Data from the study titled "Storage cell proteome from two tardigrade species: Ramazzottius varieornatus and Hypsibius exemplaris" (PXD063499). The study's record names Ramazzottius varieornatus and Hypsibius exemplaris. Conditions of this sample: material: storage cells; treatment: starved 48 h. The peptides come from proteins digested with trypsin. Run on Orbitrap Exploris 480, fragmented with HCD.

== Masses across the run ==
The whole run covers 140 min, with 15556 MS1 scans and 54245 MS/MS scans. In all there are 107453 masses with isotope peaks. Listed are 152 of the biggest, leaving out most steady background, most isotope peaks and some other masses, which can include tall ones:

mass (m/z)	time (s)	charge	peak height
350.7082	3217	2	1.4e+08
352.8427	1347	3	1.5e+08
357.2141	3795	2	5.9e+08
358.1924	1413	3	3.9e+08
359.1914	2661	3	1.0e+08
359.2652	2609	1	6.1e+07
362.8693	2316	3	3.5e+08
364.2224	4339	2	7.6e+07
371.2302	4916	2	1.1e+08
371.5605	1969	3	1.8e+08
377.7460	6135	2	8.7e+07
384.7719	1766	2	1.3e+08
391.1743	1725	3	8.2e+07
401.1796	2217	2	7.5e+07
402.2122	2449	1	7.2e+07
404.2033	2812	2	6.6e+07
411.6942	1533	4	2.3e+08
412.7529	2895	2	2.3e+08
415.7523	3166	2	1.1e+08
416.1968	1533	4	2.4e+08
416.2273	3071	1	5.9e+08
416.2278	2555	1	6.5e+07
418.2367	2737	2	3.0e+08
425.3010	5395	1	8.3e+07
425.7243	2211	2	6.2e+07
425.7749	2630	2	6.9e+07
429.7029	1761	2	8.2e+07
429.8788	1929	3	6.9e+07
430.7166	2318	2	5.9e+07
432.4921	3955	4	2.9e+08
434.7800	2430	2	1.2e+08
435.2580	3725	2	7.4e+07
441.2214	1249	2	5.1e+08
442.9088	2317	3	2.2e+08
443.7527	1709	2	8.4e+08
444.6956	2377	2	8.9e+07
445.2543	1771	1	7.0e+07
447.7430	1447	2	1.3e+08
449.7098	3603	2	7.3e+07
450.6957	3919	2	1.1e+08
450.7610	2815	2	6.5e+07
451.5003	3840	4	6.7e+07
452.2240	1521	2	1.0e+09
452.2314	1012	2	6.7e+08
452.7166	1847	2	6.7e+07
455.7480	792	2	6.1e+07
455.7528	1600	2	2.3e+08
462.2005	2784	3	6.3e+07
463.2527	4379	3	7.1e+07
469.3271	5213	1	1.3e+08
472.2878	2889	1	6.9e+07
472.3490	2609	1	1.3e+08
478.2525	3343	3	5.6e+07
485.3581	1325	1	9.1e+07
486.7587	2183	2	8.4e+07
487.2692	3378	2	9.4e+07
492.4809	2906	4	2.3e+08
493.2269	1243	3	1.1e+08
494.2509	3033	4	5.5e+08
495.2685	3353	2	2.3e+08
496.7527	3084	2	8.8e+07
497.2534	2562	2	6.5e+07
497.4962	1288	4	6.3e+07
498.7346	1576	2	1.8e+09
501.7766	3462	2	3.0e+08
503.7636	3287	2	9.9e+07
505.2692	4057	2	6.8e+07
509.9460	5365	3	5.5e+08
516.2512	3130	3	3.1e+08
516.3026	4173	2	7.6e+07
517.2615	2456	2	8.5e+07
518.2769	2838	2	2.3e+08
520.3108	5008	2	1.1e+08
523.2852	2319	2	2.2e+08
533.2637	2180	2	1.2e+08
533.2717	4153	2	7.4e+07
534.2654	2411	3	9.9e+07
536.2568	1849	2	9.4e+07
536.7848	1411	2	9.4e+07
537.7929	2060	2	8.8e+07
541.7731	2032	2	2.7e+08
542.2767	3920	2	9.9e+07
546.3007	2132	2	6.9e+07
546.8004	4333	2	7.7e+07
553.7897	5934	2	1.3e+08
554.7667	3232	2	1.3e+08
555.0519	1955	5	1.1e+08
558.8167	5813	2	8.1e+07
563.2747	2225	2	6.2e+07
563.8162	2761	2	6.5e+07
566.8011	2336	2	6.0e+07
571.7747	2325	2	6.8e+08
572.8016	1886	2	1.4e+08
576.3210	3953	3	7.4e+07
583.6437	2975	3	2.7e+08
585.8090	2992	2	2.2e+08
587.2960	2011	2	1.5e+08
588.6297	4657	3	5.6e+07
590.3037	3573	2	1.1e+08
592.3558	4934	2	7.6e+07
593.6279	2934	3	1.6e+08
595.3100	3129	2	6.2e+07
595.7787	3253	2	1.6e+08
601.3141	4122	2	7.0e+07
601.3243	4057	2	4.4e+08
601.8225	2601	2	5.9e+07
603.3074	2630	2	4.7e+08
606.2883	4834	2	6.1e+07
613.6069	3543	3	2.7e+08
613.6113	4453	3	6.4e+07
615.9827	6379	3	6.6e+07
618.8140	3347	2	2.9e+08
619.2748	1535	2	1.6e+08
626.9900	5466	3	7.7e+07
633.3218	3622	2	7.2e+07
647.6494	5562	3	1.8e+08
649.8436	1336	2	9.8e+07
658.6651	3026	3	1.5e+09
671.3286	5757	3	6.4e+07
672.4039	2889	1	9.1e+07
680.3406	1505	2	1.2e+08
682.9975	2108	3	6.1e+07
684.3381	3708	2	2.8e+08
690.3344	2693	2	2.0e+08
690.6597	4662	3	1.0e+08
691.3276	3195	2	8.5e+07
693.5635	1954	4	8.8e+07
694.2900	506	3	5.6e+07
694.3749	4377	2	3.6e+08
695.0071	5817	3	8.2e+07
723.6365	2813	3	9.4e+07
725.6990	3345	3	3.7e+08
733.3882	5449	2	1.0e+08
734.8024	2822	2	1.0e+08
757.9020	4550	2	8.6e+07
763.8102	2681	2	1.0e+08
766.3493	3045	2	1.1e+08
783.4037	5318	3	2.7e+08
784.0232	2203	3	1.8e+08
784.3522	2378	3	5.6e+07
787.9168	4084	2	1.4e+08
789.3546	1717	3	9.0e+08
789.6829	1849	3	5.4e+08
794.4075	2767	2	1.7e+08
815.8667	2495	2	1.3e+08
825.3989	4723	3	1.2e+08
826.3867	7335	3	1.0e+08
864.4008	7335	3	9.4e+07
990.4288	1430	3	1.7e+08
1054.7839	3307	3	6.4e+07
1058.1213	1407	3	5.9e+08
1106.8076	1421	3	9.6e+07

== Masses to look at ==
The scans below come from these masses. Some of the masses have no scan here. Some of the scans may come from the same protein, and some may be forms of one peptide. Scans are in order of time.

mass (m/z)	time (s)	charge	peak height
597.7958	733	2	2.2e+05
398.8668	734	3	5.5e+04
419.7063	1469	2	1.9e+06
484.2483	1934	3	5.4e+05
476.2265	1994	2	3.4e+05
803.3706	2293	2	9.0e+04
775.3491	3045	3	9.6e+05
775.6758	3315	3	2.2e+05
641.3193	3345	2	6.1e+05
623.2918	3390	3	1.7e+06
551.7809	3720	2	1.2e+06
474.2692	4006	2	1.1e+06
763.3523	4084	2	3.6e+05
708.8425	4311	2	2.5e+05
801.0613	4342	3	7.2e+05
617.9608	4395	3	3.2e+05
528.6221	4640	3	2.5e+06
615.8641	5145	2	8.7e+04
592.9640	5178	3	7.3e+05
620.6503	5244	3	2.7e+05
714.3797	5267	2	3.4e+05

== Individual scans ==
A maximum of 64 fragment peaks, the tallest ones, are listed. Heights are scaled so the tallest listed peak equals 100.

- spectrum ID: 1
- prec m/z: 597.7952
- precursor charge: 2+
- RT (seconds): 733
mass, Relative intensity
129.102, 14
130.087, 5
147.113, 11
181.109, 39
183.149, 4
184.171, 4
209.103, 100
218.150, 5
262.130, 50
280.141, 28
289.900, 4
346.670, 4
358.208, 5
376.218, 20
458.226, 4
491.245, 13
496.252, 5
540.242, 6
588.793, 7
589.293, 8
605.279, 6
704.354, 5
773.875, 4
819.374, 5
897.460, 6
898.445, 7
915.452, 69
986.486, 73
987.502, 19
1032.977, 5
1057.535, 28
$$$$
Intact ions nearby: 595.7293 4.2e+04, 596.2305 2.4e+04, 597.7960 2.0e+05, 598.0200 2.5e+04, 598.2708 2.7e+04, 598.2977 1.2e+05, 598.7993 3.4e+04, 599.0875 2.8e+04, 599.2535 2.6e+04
Shortlist:
1. HAAPNNVDGTAK [confident, 99%]
Protein: Metalloendopeptidase (RvY_07975-1, A0A1D1V6Z5)
Annotated peaks:
b2: 209.103
y10: 986.486
y9: 915.452
b3-H2O: 262.130
a2: 181.109
y11: 1057.535
b3: 280.141
y4: 376.218
y1-H2O: 129.102
y1: 147.113
parent-H2O^2+ iso1: 589.293
parent-H2O^2+: 588.793
int PNNVD: 540.242
b6: 605.279
y2: 218.150
b8: 819.374
y1-NH3: 130.087
y4-H2O: 358.208
y9^2+: 458.226

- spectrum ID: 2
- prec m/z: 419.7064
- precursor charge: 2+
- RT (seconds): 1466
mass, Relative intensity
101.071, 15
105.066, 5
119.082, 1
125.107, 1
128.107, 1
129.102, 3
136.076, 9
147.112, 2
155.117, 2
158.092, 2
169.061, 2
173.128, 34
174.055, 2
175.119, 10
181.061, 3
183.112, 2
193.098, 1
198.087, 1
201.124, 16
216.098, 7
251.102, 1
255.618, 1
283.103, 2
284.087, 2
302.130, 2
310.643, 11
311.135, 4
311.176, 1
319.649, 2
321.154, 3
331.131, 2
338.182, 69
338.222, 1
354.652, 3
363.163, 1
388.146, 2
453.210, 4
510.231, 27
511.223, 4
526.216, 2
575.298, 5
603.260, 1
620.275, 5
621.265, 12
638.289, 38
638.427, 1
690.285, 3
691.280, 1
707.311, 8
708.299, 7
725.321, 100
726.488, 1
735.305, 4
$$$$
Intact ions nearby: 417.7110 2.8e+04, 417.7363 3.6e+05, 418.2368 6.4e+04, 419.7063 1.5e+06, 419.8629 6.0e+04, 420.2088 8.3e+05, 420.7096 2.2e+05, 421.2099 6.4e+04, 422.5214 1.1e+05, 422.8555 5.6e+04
Shortlist:
1. ISQGDYR [confident, 99%]
Protein: Metalloendopeptidase (RvY_07975-1, A0A1D1V6Z5)
Annotated peaks:
y6: 725.321
y2: 338.182
y5: 638.289
a2: 173.128
y4: 510.231
b2: 201.124
imm(Q): 101.071
y5-NH3: 621.265
y5-H2O^2+: 310.643
y1: 175.119
imm(Y): 136.076
y6-H2O: 707.311
y6-NH3: 708.299
int SQ: 216.098
y5-H2O: 620.275
y3: 453.210
y5-NH3^2+: 311.135
y2-NH3: 321.154
y6-NH3^2+: 354.652
y1-NH3: 158.092
y5^2+: 319.649
int SQGD: 388.146
b2-H2O: 183.112
int SQ-H2O: 198.087
y4^2+: 255.618
y6^2+: 363.163

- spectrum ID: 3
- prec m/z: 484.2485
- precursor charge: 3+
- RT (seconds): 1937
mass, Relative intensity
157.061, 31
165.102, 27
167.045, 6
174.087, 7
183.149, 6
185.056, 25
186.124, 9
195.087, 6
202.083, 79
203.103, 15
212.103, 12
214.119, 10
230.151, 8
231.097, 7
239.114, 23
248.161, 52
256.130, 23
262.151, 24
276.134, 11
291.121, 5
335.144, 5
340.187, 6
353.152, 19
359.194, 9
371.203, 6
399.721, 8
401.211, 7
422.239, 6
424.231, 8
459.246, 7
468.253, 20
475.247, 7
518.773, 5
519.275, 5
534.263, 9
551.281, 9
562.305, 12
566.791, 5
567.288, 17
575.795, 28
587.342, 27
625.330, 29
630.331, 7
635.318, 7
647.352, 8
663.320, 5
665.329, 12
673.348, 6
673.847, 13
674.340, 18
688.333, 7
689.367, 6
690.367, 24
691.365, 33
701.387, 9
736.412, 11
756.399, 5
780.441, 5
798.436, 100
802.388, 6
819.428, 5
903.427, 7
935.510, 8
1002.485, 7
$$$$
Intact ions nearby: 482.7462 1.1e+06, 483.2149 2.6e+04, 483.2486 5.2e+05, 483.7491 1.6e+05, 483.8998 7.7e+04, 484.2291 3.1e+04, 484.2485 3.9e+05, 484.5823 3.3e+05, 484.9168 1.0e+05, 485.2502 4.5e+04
Shortlist:
1. SNVNTHPNPLETK [confident, 99%]
Protein: Sodium/potassium-transporting ATPase subunit alpha (RvY_01321-1, A0A1D1UGT0)
Annotated peaks:
y7: 798.436
b2: 202.083
y2: 248.161
y11^2+: 625.330
y10^2+: 575.795
y5: 587.342
b2-NH3: 185.056
int TH: 239.114
y8^2+: 468.253
y10-NH3^2+: 567.288
int ET-CO: 203.103
y12-NH3^2+: 673.847
int PN: 212.103
int NV: 214.119
int PNPLE: 551.281
int NV-CO: 186.124
y3-H2O: 359.194
y6: 701.387
y2-H2O: 230.151
y7^2+: 399.721
y8: 935.510
int ET: 231.097
a2: 174.087
y8-H2O^2+: 459.246
int PLE: 340.187
y12-H2O^2+: 673.348
int PNPL: 422.239
y9^2+ iso1: 519.275
y10-H2O^2+: 566.791
y9^2+: 518.773

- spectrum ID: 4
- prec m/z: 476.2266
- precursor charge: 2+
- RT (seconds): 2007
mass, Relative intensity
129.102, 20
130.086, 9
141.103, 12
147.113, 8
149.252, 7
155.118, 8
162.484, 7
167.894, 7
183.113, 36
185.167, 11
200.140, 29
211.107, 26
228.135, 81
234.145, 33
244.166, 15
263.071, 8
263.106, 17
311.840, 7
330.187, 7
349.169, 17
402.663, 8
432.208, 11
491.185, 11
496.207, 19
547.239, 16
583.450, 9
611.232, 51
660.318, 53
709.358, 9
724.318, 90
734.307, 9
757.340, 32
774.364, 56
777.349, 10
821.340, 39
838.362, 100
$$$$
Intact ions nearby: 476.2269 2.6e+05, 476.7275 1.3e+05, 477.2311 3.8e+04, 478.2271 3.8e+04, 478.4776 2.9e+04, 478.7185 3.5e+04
Shortlist:
1. INLDM[Oxidation]DSK [confident, 99%]
Protein: phosphoglycerate mutase (2,3-diphosphoglycerate-independent) (RvY_03753-1, A0A1D1UST7)
Annotated peaks:
y7: 838.362
y6: 724.318
b2: 228.135
y7-CH4SO: 774.364
y6-CH4SO: 660.318
y5: 611.232
y7-NH3: 821.340
y2: 234.145
a2: 200.140
b2-NH3: 211.107
y1-H2O: 129.102
y4: 496.207
y3: 349.169
y5-CH4SO: 547.239
y4-CH4SO: 432.208
y1-NH3: 130.086
int DM[Oxidation]: 263.071
y1: 147.113

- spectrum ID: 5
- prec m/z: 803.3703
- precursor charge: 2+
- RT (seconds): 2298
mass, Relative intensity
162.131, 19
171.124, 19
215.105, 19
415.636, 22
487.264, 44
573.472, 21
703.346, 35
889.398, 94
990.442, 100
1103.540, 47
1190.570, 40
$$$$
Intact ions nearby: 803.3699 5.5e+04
Shortlist:
1. VDNSSLTGESEPQSR [confident, 99%]
Protein: Sodium/potassium-transporting ATPase subunit alpha (RvY_01321-1, A0A1D1UGT0)
Annotated peaks:
b10: 990.442
y8: 889.398
y10: 1103.540
y4: 487.264
y11: 1190.570
y6: 703.346
b2: 215.105

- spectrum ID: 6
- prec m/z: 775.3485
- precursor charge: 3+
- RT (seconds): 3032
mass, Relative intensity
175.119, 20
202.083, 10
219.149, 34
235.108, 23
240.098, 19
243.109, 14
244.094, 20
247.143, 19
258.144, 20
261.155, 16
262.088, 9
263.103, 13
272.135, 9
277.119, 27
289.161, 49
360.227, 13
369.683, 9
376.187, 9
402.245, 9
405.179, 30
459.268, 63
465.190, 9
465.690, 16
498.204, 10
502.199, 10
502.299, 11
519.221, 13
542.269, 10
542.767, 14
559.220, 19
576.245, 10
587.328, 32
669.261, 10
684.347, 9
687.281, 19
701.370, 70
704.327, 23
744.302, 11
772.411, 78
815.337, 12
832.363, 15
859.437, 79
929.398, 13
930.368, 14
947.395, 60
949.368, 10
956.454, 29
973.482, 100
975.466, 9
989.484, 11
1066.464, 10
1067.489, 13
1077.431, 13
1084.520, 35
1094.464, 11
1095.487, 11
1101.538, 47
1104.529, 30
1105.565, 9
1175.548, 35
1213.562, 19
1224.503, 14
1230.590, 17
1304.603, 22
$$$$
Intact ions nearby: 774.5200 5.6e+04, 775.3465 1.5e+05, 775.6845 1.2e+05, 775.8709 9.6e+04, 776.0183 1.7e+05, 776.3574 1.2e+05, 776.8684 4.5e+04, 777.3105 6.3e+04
Shortlist:
1. TGVM[Oxidation]NGQGADFEQNSANQGINR [confident, 99%]
Protein: Uncharacterized protein (RvY_04288-1, A0A1D1UUP6)
Annotated peaks:
y9: 973.482
y8: 859.437
y7: 772.411
y6: 701.370
y4: 459.268
b10: 947.395
y2: 289.161
y10: 1101.538
y10-NH3: 1084.520
y5: 587.328
b4: 405.179
y9-NH3: 956.454
int FE: 277.119
int DF-CO: 235.108
b3: 258.144
int GAD: 244.094
y1: 175.119
b7-NH3: 687.281
b6-NH3: 559.220
y11-NH3: 1213.562
y11: 1230.590
b9: 832.363
y10-NH3^2+: 542.767
b10-NH3: 930.368
int QN: 243.109
b11-NH3: 1077.431
b5: 519.221
int DF: 263.103
b9-NH3: 815.337
b11: 1094.464
b8-NH3: 744.302
int NS: 202.083
b5-NH3: 502.199
y10-H2O^2+: 542.269
b6: 576.245
a11: 1066.464
y3: 402.245
int M[Oxidation]N: 262.088
y2-NH3: 272.135
y6-NH3: 684.347

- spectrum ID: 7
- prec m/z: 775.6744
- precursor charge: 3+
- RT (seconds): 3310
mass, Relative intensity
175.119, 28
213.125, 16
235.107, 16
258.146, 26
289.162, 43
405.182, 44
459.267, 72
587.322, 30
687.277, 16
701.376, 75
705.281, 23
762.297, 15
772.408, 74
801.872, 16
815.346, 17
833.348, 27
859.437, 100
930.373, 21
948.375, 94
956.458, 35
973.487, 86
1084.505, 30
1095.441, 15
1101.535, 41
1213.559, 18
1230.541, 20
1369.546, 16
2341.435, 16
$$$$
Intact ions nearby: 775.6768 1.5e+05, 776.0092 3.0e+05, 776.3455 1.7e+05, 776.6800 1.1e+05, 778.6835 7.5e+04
Relative to scan 6, the neutral mass is about 0.98 Da heavier. The peaks in common include that scan's y2, y4, y5, y6, y7, y8, y9 and y10. Shifted by that mass: scan 6's b9 to 833.348, b10 to 948.375, b11 to 1095.441.
Shortlist:
1. TGVM[Oxidation]N[Deamidated]GQGADFEQNSANQGINR [probable, 85%]
2. TGVM[Oxidation]NGQ[Deamidated]GADFEQNSANQGINR [unlikely, 10%]
Protein: Uncharacterized protein (RvY_04288-1, A0A1D1UUP6)
Annotated peaks for the first candidate:
y8: 859.437
b10: 948.375
y9: 973.487
y6: 701.376
y7: 772.408
y4: 459.267
b4: 405.182
y2: 289.162
y10: 1101.535
y9-NH3: 956.458
y10-NH3: 1084.505
y5: 587.322
y1: 175.119
b9: 833.348
b3: 258.146
b7: 705.281
b10-H2O: 930.373
y11-NH3: 1213.559
b9-H2O: 815.346
y15-H2O^2+: 801.872
b7-H2O: 687.277
b11: 1095.441

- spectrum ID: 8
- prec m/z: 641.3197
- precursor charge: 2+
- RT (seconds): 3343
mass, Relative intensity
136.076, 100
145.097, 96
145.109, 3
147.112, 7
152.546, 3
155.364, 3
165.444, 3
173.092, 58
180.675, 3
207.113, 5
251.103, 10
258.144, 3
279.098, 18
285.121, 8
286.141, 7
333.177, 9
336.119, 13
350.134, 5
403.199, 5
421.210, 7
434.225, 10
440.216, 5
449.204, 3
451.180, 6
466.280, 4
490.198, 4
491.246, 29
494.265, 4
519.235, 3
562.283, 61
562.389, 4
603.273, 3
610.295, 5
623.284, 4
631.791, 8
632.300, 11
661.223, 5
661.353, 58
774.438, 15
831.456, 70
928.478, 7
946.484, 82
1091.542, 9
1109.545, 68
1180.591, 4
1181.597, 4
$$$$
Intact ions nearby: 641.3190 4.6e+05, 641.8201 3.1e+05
Shortlist:
1. TAYDGLVAGTGEK [confident, 99%]
Protein: phosphoglycerate mutase (2,3-diphosphoglycerate-independent) (RvY_03753-1, A0A1D1UST7)
Annotated peaks:
imm(Y): 136.076
a2: 145.097
y10: 946.484
y9: 831.456
y11: 1109.545
y6: 562.283
b2: 173.092
y7: 661.353
y5: 491.246
int YD: 279.098
y8: 774.438
int YDG: 336.119
y4: 434.225
int YD-CO: 251.103
y3: 333.177
y11-H2O: 1091.542
y1: 147.112
int DGL: 286.141
y10-H2O: 928.478
b4: 451.180
int AYD: 350.134
y12 iso1: 1181.597
y12: 1180.591
b5-H2O: 490.198
int YDGL: 449.204
y2-H2O: 258.144
b6-H2O: 603.273

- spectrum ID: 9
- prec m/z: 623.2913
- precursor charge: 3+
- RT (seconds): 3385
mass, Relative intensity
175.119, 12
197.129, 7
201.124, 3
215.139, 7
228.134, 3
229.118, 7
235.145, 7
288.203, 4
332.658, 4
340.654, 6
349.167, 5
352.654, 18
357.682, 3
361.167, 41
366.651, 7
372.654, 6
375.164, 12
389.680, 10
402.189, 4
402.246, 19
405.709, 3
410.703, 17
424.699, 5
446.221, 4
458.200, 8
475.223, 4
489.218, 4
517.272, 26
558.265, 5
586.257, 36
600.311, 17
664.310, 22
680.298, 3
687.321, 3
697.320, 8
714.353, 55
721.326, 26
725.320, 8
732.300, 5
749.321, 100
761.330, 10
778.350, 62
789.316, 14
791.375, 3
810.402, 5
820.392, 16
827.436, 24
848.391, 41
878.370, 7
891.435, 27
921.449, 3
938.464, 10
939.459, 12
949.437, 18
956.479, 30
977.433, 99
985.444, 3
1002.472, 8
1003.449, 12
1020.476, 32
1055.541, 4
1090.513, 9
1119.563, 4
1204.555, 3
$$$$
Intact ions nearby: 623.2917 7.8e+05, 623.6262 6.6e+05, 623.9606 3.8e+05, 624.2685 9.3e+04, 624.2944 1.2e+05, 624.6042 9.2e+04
Shortlist:
1. ADRDQYVEINM[Oxidation]DNLR [confident, 99%]
Protein: Metalloendopeptidase (RvY_07975-1, A0A1D1V6Z5)
Annotated peaks:
b6: 749.321
b8: 977.433
y6: 778.350
y6-CH4SO: 714.353
b7: 848.391
b5: 586.257
y8: 1020.476
y8-CH4SO: 956.479
y7: 891.435
y4: 517.272
a6: 721.326
y7-CH4SO: 827.436
y5: 664.310
y3: 402.246
a8: 949.437
y5-CH4SO: 600.311
a7: 820.392
b6^2+: 375.164
y8-NH3: 1003.449
y1: 175.119
y6^2+: 389.680
y6-NH3: 761.330
b9: 1090.513
y8-H2O: 1002.472
y11-NH3^2+: 697.320
b4: 458.200
b6-NH3^2+: 366.651
int VE: 229.118
a5: 558.265
b7^2+: 424.699
b6-NH3: 732.300
y7^2+: 446.221
y2: 288.203
b8^2+: 489.218
y9-CH4SO: 1055.541
y5^2+: 332.658
int IN: 228.134
b10: 1204.555
y6-CH4SO^2+: 357.682
int VE-CO: 201.124

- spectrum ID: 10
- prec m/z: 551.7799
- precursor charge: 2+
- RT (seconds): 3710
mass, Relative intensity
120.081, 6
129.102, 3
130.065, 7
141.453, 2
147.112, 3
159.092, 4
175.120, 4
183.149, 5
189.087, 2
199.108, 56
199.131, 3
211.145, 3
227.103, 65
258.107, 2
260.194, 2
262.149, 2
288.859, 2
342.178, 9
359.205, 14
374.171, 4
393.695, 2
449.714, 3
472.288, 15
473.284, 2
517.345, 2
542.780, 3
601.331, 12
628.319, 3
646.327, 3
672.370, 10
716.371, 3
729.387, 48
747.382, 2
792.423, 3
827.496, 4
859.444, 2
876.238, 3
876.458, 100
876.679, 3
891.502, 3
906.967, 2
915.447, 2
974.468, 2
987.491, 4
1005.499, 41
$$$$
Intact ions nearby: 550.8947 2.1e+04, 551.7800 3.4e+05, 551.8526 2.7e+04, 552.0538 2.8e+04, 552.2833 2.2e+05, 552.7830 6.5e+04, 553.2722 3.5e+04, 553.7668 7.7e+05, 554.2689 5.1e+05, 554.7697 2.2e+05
Shortlist:
1. PEFGAELPSR [confident, 99%]
Protein: Metalloendopeptidase (RvY_07975-1, A0A1D1V6Z5)
Annotated peaks:
y8: 876.458
b2: 227.103
a2: 199.108
y7: 729.387
y9: 1005.499
y4: 472.288
y3: 359.205
y5: 601.331
y6: 672.370
y3-NH3: 342.178
imm(F): 120.081
int LP-CO: 183.149
b3: 374.171
y1: 175.120
y9-H2O: 987.491
parent-H2O^2+: 542.780
int LP: 211.145
int GAE: 258.107
y2: 262.149

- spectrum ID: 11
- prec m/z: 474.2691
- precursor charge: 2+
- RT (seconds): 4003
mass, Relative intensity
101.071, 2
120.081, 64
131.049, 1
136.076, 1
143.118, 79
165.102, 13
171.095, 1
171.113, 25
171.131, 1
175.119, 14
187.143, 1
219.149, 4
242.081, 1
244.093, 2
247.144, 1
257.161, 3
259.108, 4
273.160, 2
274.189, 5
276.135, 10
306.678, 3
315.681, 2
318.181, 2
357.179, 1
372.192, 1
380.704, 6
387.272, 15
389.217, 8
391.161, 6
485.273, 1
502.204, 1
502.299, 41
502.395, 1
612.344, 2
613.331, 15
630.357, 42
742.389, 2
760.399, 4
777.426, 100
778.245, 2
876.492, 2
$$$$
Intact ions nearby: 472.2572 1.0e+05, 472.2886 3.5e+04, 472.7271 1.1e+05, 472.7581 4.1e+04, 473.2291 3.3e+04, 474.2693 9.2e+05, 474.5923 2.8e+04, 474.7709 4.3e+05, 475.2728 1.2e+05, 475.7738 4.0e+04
Shortlist:
1. AVFQDIVR [confident, 99%]
Protein: phosphoglycerate mutase (2,3-diphosphoglycerate-independent) (RvY_03753-1, A0A1D1UST7)
Annotated peaks:
y6: 777.426
a2: 143.118
imm(F): 120.081
y5: 630.357
y4: 502.299
b2: 171.113
y3: 387.272
y5-NH3: 613.331
y1: 175.119
int FQ: 276.135
y6^2+: 389.217
y6-NH3^2+: 380.704
int FQD: 391.161
y2: 274.189
y6-NH3: 760.399
int VF-CO: 219.149
y5-H2O^2+: 306.678
y2-NH3: 257.161
y5-H2O: 612.344
y7: 876.492
y5^2+: 315.681
b3: 318.181
int QD: 244.093
imm(Q): 101.071
y4-NH3: 485.273
int VF: 247.144
int QDI: 357.179

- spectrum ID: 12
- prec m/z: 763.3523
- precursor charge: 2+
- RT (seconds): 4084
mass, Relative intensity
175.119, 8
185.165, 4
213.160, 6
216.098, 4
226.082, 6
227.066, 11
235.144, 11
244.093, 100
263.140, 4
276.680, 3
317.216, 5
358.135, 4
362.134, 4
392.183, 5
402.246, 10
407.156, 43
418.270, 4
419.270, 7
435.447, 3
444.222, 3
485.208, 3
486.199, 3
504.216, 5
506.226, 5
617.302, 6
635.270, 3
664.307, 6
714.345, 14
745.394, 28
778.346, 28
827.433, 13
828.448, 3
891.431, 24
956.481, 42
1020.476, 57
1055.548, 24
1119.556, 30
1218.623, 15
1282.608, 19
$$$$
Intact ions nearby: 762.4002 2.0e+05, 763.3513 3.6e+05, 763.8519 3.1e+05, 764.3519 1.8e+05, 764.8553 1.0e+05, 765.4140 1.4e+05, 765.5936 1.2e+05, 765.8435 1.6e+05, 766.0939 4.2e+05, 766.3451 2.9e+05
Compared with scan 9, this peptide measures about 342.16 Da lighter. The peaks in common include that scan's y1, y3, y5, y6, y7 and y8. Moved by the same mass: scan 9's b5 to 244.093 (b2 here), b6 to 407.156 (b3 here), b7 to 506.226 (b4 here), b8 to 635.270 (b5 here).
Shortlist:
1. DQYVEINM[Oxidation]DNLR [confident, 99%]
Protein: Metalloendopeptidase (RvY_07975-1, A0A1D1V6Z5)
Annotated peaks:
b2: 244.093
y8: 1020.476
b3: 407.156
y8-CH4SO: 956.481
y6: 778.346
y7: 891.431
y9-CH4SO: 1055.548
y10: 1282.608
y7-CH4SO: 827.433
b2-NH3: 227.066
int YV-CO: 235.144
y3: 402.246
y1: 175.119
b2-H2O: 226.082
y5: 664.307
int YVE: 392.183
b4: 506.226
int YV: 263.140
a2: 216.098
b5: 635.270

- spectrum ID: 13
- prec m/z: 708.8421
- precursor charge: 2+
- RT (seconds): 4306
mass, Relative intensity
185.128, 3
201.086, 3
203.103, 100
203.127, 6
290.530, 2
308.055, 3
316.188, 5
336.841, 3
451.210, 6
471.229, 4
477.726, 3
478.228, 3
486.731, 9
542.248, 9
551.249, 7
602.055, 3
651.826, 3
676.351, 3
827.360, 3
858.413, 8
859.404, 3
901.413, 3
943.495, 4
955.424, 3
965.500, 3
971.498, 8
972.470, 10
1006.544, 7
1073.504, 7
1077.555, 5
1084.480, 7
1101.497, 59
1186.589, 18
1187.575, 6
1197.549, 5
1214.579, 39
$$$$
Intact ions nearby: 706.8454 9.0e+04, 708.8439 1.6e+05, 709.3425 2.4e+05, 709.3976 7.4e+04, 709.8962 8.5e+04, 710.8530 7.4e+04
Shortlist:
1. QDARPEFGAELPS [probable, 85%]
Protein: Metalloendopeptidase (RvY_07975-1, A0A1D1V6Z5)
Annotated peaks:
y2: 203.103
b10: 1101.497
b11: 1214.579
a11: 1186.589
b9: 972.470
b10-H2O^2+: 542.248
b9^2+: 486.731
b10^2+: 551.249
b10-NH3: 1084.480
a10: 1073.504
b8^2+: 451.210
y3: 316.188
b11-NH3: 1197.549
b4: 471.229
b9-H2O^2+ iso1: 478.228
b7-NH3: 827.360
b9-NH3: 955.424
b8: 901.413
b9-H2O^2+: 477.726
int AE: 201.086

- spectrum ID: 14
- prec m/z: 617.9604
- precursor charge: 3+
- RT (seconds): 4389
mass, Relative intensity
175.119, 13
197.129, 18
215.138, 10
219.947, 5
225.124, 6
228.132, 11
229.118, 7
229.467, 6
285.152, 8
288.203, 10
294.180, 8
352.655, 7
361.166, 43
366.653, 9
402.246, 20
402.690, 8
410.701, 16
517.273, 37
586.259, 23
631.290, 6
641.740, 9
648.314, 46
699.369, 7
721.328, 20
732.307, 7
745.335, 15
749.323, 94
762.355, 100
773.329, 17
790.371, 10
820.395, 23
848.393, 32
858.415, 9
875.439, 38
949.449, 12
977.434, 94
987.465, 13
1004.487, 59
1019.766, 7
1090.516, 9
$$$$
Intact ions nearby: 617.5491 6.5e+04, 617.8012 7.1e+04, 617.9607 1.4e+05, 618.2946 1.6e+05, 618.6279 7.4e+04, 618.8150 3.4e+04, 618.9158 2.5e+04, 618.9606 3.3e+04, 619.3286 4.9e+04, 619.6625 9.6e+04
Relative to scan 9, this peptide measures about 15.99 Da lighter. Recurring here: scan 9's b6, b7, b8, b9, y1, y2, y3 and y4. Shifted by that mass: that scan's y5 to 648.314, y6 to 762.355, y7 to 875.439, y8 to 1004.487.
Shortlist:
1. ADRDQYVEINMDNLR [confident, 99%]
Protein: Metalloendopeptidase (RvY_07975-1, A0A1D1V6Z5)
Annotated peaks:
y6: 762.355
b8: 977.434
b6: 749.323
y8: 1004.487
y5: 648.314
y7: 875.439
y4: 517.273
b7: 848.393
a7: 820.395
b5: 586.259
y3: 402.246
a6: 721.328
y6-NH3: 745.335
y1: 175.119
y8-NH3: 987.465
int IN: 228.132
y2: 288.203
b9: 1090.516
b6-NH3^2+: 366.653
y7-NH3: 858.415
int VE: 229.118
y5-NH3: 631.290

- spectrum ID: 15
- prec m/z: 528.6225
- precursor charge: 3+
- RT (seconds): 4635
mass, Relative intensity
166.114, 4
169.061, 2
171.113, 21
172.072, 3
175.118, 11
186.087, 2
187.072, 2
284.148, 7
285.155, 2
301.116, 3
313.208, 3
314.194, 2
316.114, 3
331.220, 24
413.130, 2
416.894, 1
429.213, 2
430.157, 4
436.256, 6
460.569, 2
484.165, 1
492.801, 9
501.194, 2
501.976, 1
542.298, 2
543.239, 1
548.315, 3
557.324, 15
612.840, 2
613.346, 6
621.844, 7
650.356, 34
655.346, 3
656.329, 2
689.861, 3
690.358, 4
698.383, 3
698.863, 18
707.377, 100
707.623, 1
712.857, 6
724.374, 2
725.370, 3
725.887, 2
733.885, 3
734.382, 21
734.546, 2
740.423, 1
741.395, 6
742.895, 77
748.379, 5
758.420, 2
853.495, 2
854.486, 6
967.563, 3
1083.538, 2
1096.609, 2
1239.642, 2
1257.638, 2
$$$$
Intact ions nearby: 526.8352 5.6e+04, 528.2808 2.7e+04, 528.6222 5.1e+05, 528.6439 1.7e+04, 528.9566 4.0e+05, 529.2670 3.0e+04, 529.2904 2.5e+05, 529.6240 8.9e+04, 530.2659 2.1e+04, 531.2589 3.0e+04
Shortlist:
1. VANGEEILQAIDRR [confident, 99%]
Protein: phosphoglycerate mutase (2,3-diphosphoglycerate-independent) (RvY_03753-1, A0A1D1UST7)
Annotated peaks:
y12^2+: 707.377
y13^2+: 742.895
y11^2+: 650.356
y2: 331.220
y13-NH3^2+: 734.382
b2: 171.113
y12-NH3^2+: 698.863
y9^2+: 557.324
y1: 175.118
y8^2+: 492.801
y10^2+: 621.844
y7^2+: 436.256
y7-NH3: 854.486
y6-NH3: 741.395
y5-NH3: 613.346
int NGEE: 430.157
y2^2+: 166.114
int NG: 172.072
y9-H2O^2+: 548.315
int NGE: 301.116
y2-H2O: 313.208
y13-H2O^2+: 733.885
y8-NH3: 967.563
int GEE: 316.114
y9-NH3: 1096.609
y6: 758.420
b3: 285.155
y4-NH3: 542.298
int GE: 187.072
int GE-H2O: 169.061
y2-NH3: 314.194
y10-H2O^2+: 612.840
int AN: 186.087
y7-H2O: 853.495
y6-H2O: 740.423

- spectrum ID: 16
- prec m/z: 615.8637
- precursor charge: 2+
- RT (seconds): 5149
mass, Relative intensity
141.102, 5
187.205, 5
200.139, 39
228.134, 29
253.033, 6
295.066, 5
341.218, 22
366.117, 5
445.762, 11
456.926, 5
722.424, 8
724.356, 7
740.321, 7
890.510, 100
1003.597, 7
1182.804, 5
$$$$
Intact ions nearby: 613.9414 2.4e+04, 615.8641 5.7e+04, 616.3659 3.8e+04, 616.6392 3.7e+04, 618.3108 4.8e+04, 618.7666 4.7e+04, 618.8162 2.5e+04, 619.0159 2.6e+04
Shortlist:
1. NLIPAYATVIR [likely, 75%]
Protein: Sodium/potassium-transporting ATPase subunit alpha (RvY_01321-1, A0A1D1UGT0), if the peptide is right
Annotated peaks:
y8: 890.510
a2: 200.139
b2: 228.134
b3: 341.218
y8^2+: 445.762
y6: 722.424
y9: 1003.597

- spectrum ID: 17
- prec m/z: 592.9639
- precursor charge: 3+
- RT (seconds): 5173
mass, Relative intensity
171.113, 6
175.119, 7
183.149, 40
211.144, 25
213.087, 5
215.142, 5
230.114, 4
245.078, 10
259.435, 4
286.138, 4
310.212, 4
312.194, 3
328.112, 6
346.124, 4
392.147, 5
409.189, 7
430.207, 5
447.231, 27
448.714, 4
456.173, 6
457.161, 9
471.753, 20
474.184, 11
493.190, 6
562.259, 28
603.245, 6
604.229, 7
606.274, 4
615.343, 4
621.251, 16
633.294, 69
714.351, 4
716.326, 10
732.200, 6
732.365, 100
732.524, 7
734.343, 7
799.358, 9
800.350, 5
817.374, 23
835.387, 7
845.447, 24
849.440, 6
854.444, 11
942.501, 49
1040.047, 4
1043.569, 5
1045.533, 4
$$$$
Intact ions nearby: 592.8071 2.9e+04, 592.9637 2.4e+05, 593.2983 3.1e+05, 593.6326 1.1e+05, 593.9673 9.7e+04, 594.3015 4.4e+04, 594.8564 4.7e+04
Shortlist:
1. QTDEFLTPIVADNASR [confident, 99%]
Protein: phosphoglycerate mutase (2,3-diphosphoglycerate-independent) (RvY_03753-1, A0A1D1UST7)
Annotated peaks:
y7: 732.365
y6: 633.294
y9: 942.501
int PI-CO: 183.149
y5: 562.259
y4: 447.231
int PI: 211.144
y8: 845.447
b7-H2O: 817.374
y9^2+: 471.753
b5: 621.251
b4: 474.184
int DE: 245.078
b6-H2O: 716.326
b4-NH3: 457.161
y1: 175.119
b7: 835.387
b5-NH3: 604.229
b6: 734.343
int TDEF: 493.190
int VA: 171.113
b4-H2O: 456.173
b3-NH3: 328.112
b5-H2O: 603.245
b2-NH3: 213.087
int DEF: 392.147
y4-NH3: 430.207
int PIV: 310.212
b2: 230.114
int VAD: 286.138
int TDE: 346.124
y7-H2O: 714.351
int LTP: 312.194

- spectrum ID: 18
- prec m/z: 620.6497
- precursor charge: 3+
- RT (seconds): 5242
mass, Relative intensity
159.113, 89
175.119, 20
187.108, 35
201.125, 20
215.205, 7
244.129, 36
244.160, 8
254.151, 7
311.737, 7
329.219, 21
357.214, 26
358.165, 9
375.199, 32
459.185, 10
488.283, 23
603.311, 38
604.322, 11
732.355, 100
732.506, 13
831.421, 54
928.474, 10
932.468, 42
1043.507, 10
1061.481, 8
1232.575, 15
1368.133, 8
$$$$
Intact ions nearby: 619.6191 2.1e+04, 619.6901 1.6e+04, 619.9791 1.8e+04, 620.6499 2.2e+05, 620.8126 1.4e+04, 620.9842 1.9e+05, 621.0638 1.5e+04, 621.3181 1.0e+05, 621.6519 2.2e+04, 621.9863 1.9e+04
Shortlist:
1. SVGIISAGNETVEDIAER [confident, 99%]
Protein: Sodium/potassium-transporting ATPase subunit alpha (RvY_01321-1, A0A1D1UGT0)
Annotated peaks:
y6: 732.355
a2: 159.113
y7: 831.421
y8: 932.468
y5: 603.311
b3: 244.129
b2: 187.108
y3: 375.199
b4: 357.214
y4: 488.283
a4: 329.219
y1: 175.119
int IS: 201.125
y11: 1232.575
y9-H2O: 1043.507
b10: 928.474

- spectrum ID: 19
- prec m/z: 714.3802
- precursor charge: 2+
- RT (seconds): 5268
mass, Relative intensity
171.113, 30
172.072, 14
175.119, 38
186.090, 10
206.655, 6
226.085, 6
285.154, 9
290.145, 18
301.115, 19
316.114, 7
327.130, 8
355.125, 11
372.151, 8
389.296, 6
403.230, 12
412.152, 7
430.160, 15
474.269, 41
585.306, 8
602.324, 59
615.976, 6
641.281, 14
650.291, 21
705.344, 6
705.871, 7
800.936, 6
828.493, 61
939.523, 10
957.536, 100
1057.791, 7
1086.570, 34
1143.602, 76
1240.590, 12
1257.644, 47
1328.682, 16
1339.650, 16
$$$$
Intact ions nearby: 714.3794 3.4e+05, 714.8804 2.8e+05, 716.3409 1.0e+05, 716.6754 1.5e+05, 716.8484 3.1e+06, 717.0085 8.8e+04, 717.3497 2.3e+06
Against scan 15, the neutral mass is about 156.10 Da lighter. Recurring here: that scan's b2, b3 and y1. Moved by the same mass: scan 15's y6 to 602.324 (y5 here).
Shortlist:
1. VANGEEILQAIDR [confident, 99%]
Protein: phosphoglycerate mutase (2,3-diphosphoglycerate-independent) (RvY_03753-1, A0A1D1UST7)
Annotated peaks:
y8: 957.536
y10: 1143.602
y7: 828.493
y5: 602.324
y11: 1257.644
y4: 474.269
y1: 175.119
y9: 1086.570
b2: 171.113
int NGE: 301.115
y2: 290.145
y12: 1328.682
int NGEE: 430.160
int NG: 172.072
y3: 403.230
y8-H2O: 939.523
b3: 285.154
int ANGE: 372.151
parent-NH3^2+: 705.871
int GEE: 316.114

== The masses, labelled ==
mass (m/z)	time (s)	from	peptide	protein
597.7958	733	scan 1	HAAPNNVDGTAK	Metalloendopeptidase (A0A1D1V6Z5)
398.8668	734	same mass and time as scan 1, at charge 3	HAAPNNVDGTAK	Metalloendopeptidase (A0A1D1V6Z5)
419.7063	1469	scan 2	ISQGDYR	Metalloendopeptidase (A0A1D1V6Z5)
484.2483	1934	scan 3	SNVNTHPNPLETK	Sodium/potassium-transporting ATPase subunit alpha (A0A1D1UGT0)
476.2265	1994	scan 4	INLDM[Oxidation]DSK	phosphoglycerate mutase (2,3-diphosphoglycerate-independent) (A0A1D1UST7)
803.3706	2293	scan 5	VDNSSLTGESEPQSR	Sodium/potassium-transporting ATPase subunit alpha (A0A1D1UGT0)
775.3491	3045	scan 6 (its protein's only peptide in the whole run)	TGVM[Oxidation]NGQGADFEQNSANQGINR	Uncharacterized protein (A0A1D1UUP6) (rests on one peptide)
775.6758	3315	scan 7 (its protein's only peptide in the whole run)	TGVM[Oxidation]N[Deamidated]GQGADFEQNSANQGINR (site uncertain)	Uncharacterized protein (A0A1D1UUP6) (rests on one peptide)
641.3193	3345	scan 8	TAYDGLVAGTGEK	phosphoglycerate mutase (2,3-diphosphoglycerate-independent) (A0A1D1UST7)
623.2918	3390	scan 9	ADRDQYVEINM[Oxidation]DNLR	Metalloendopeptidase (A0A1D1V6Z5)
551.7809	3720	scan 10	PEFGAELPSR	Metalloendopeptidase (A0A1D1V6Z5)
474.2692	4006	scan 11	AVFQDIVR	phosphoglycerate mutase (2,3-diphosphoglycerate-independent) (A0A1D1UST7)
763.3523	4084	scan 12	DQYVEINM[Oxidation]DNLR	Metalloendopeptidase (A0A1D1V6Z5)
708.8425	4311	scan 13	QDARPEFGAELPS	Metalloendopeptidase (A0A1D1V6Z5)
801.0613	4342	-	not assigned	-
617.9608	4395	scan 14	ADRDQYVEINMDNLR	Metalloendopeptidase (A0A1D1V6Z5)
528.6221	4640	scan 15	VANGEEILQAIDRR	phosphoglycerate mutase (2,3-diphosphoglycerate-independent) (A0A1D1UST7)
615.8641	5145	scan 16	NLIPAYATVIR (uncertain)	Sodium/potassium-transporting ATPase subunit alpha (A0A1D1UGT0), if the peptide is right
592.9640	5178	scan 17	QTDEFLTPIVADNASR	phosphoglycerate mutase (2,3-diphosphoglycerate-independent) (A0A1D1UST7)
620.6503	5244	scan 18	SVGIISAGNETVEDIAER	Sodium/potassium-transporting ATPase subunit alpha (A0A1D1UGT0)
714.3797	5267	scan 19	VANGEEILQAIDR	phosphoglycerate mutase (2,3-diphosphoglycerate-independent) (A0A1D1UST7)

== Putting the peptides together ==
- Scans 1, 2, 9, 10, 12, 13 and 14: 6 peptides of Metalloendopeptidase (RvY_07975-1, A0A1D1V6Z5). These scans cover residues 24-37, 147-161, 190-201 and 223-229 of its 245 residues.
- Scans 3, 5 and 18: 3 peptides of Sodium/potassium-transporting ATPase subunit alpha (RvY_01321-1, A0A1D1UGT0). These scans cover residues 226-253 and 645-662 of its 1038 residues. Scan 16 may belong here too.
- Scans 4, 8, 11, 15, 17 and 19: 6 peptides of phosphoglycerate mutase (2,3-diphosphoglycerate-independent) (RvY_03753-1, A0A1D1UST7). These scans cover residues 78-93, 204-230 and 240-255 of its 522 residues.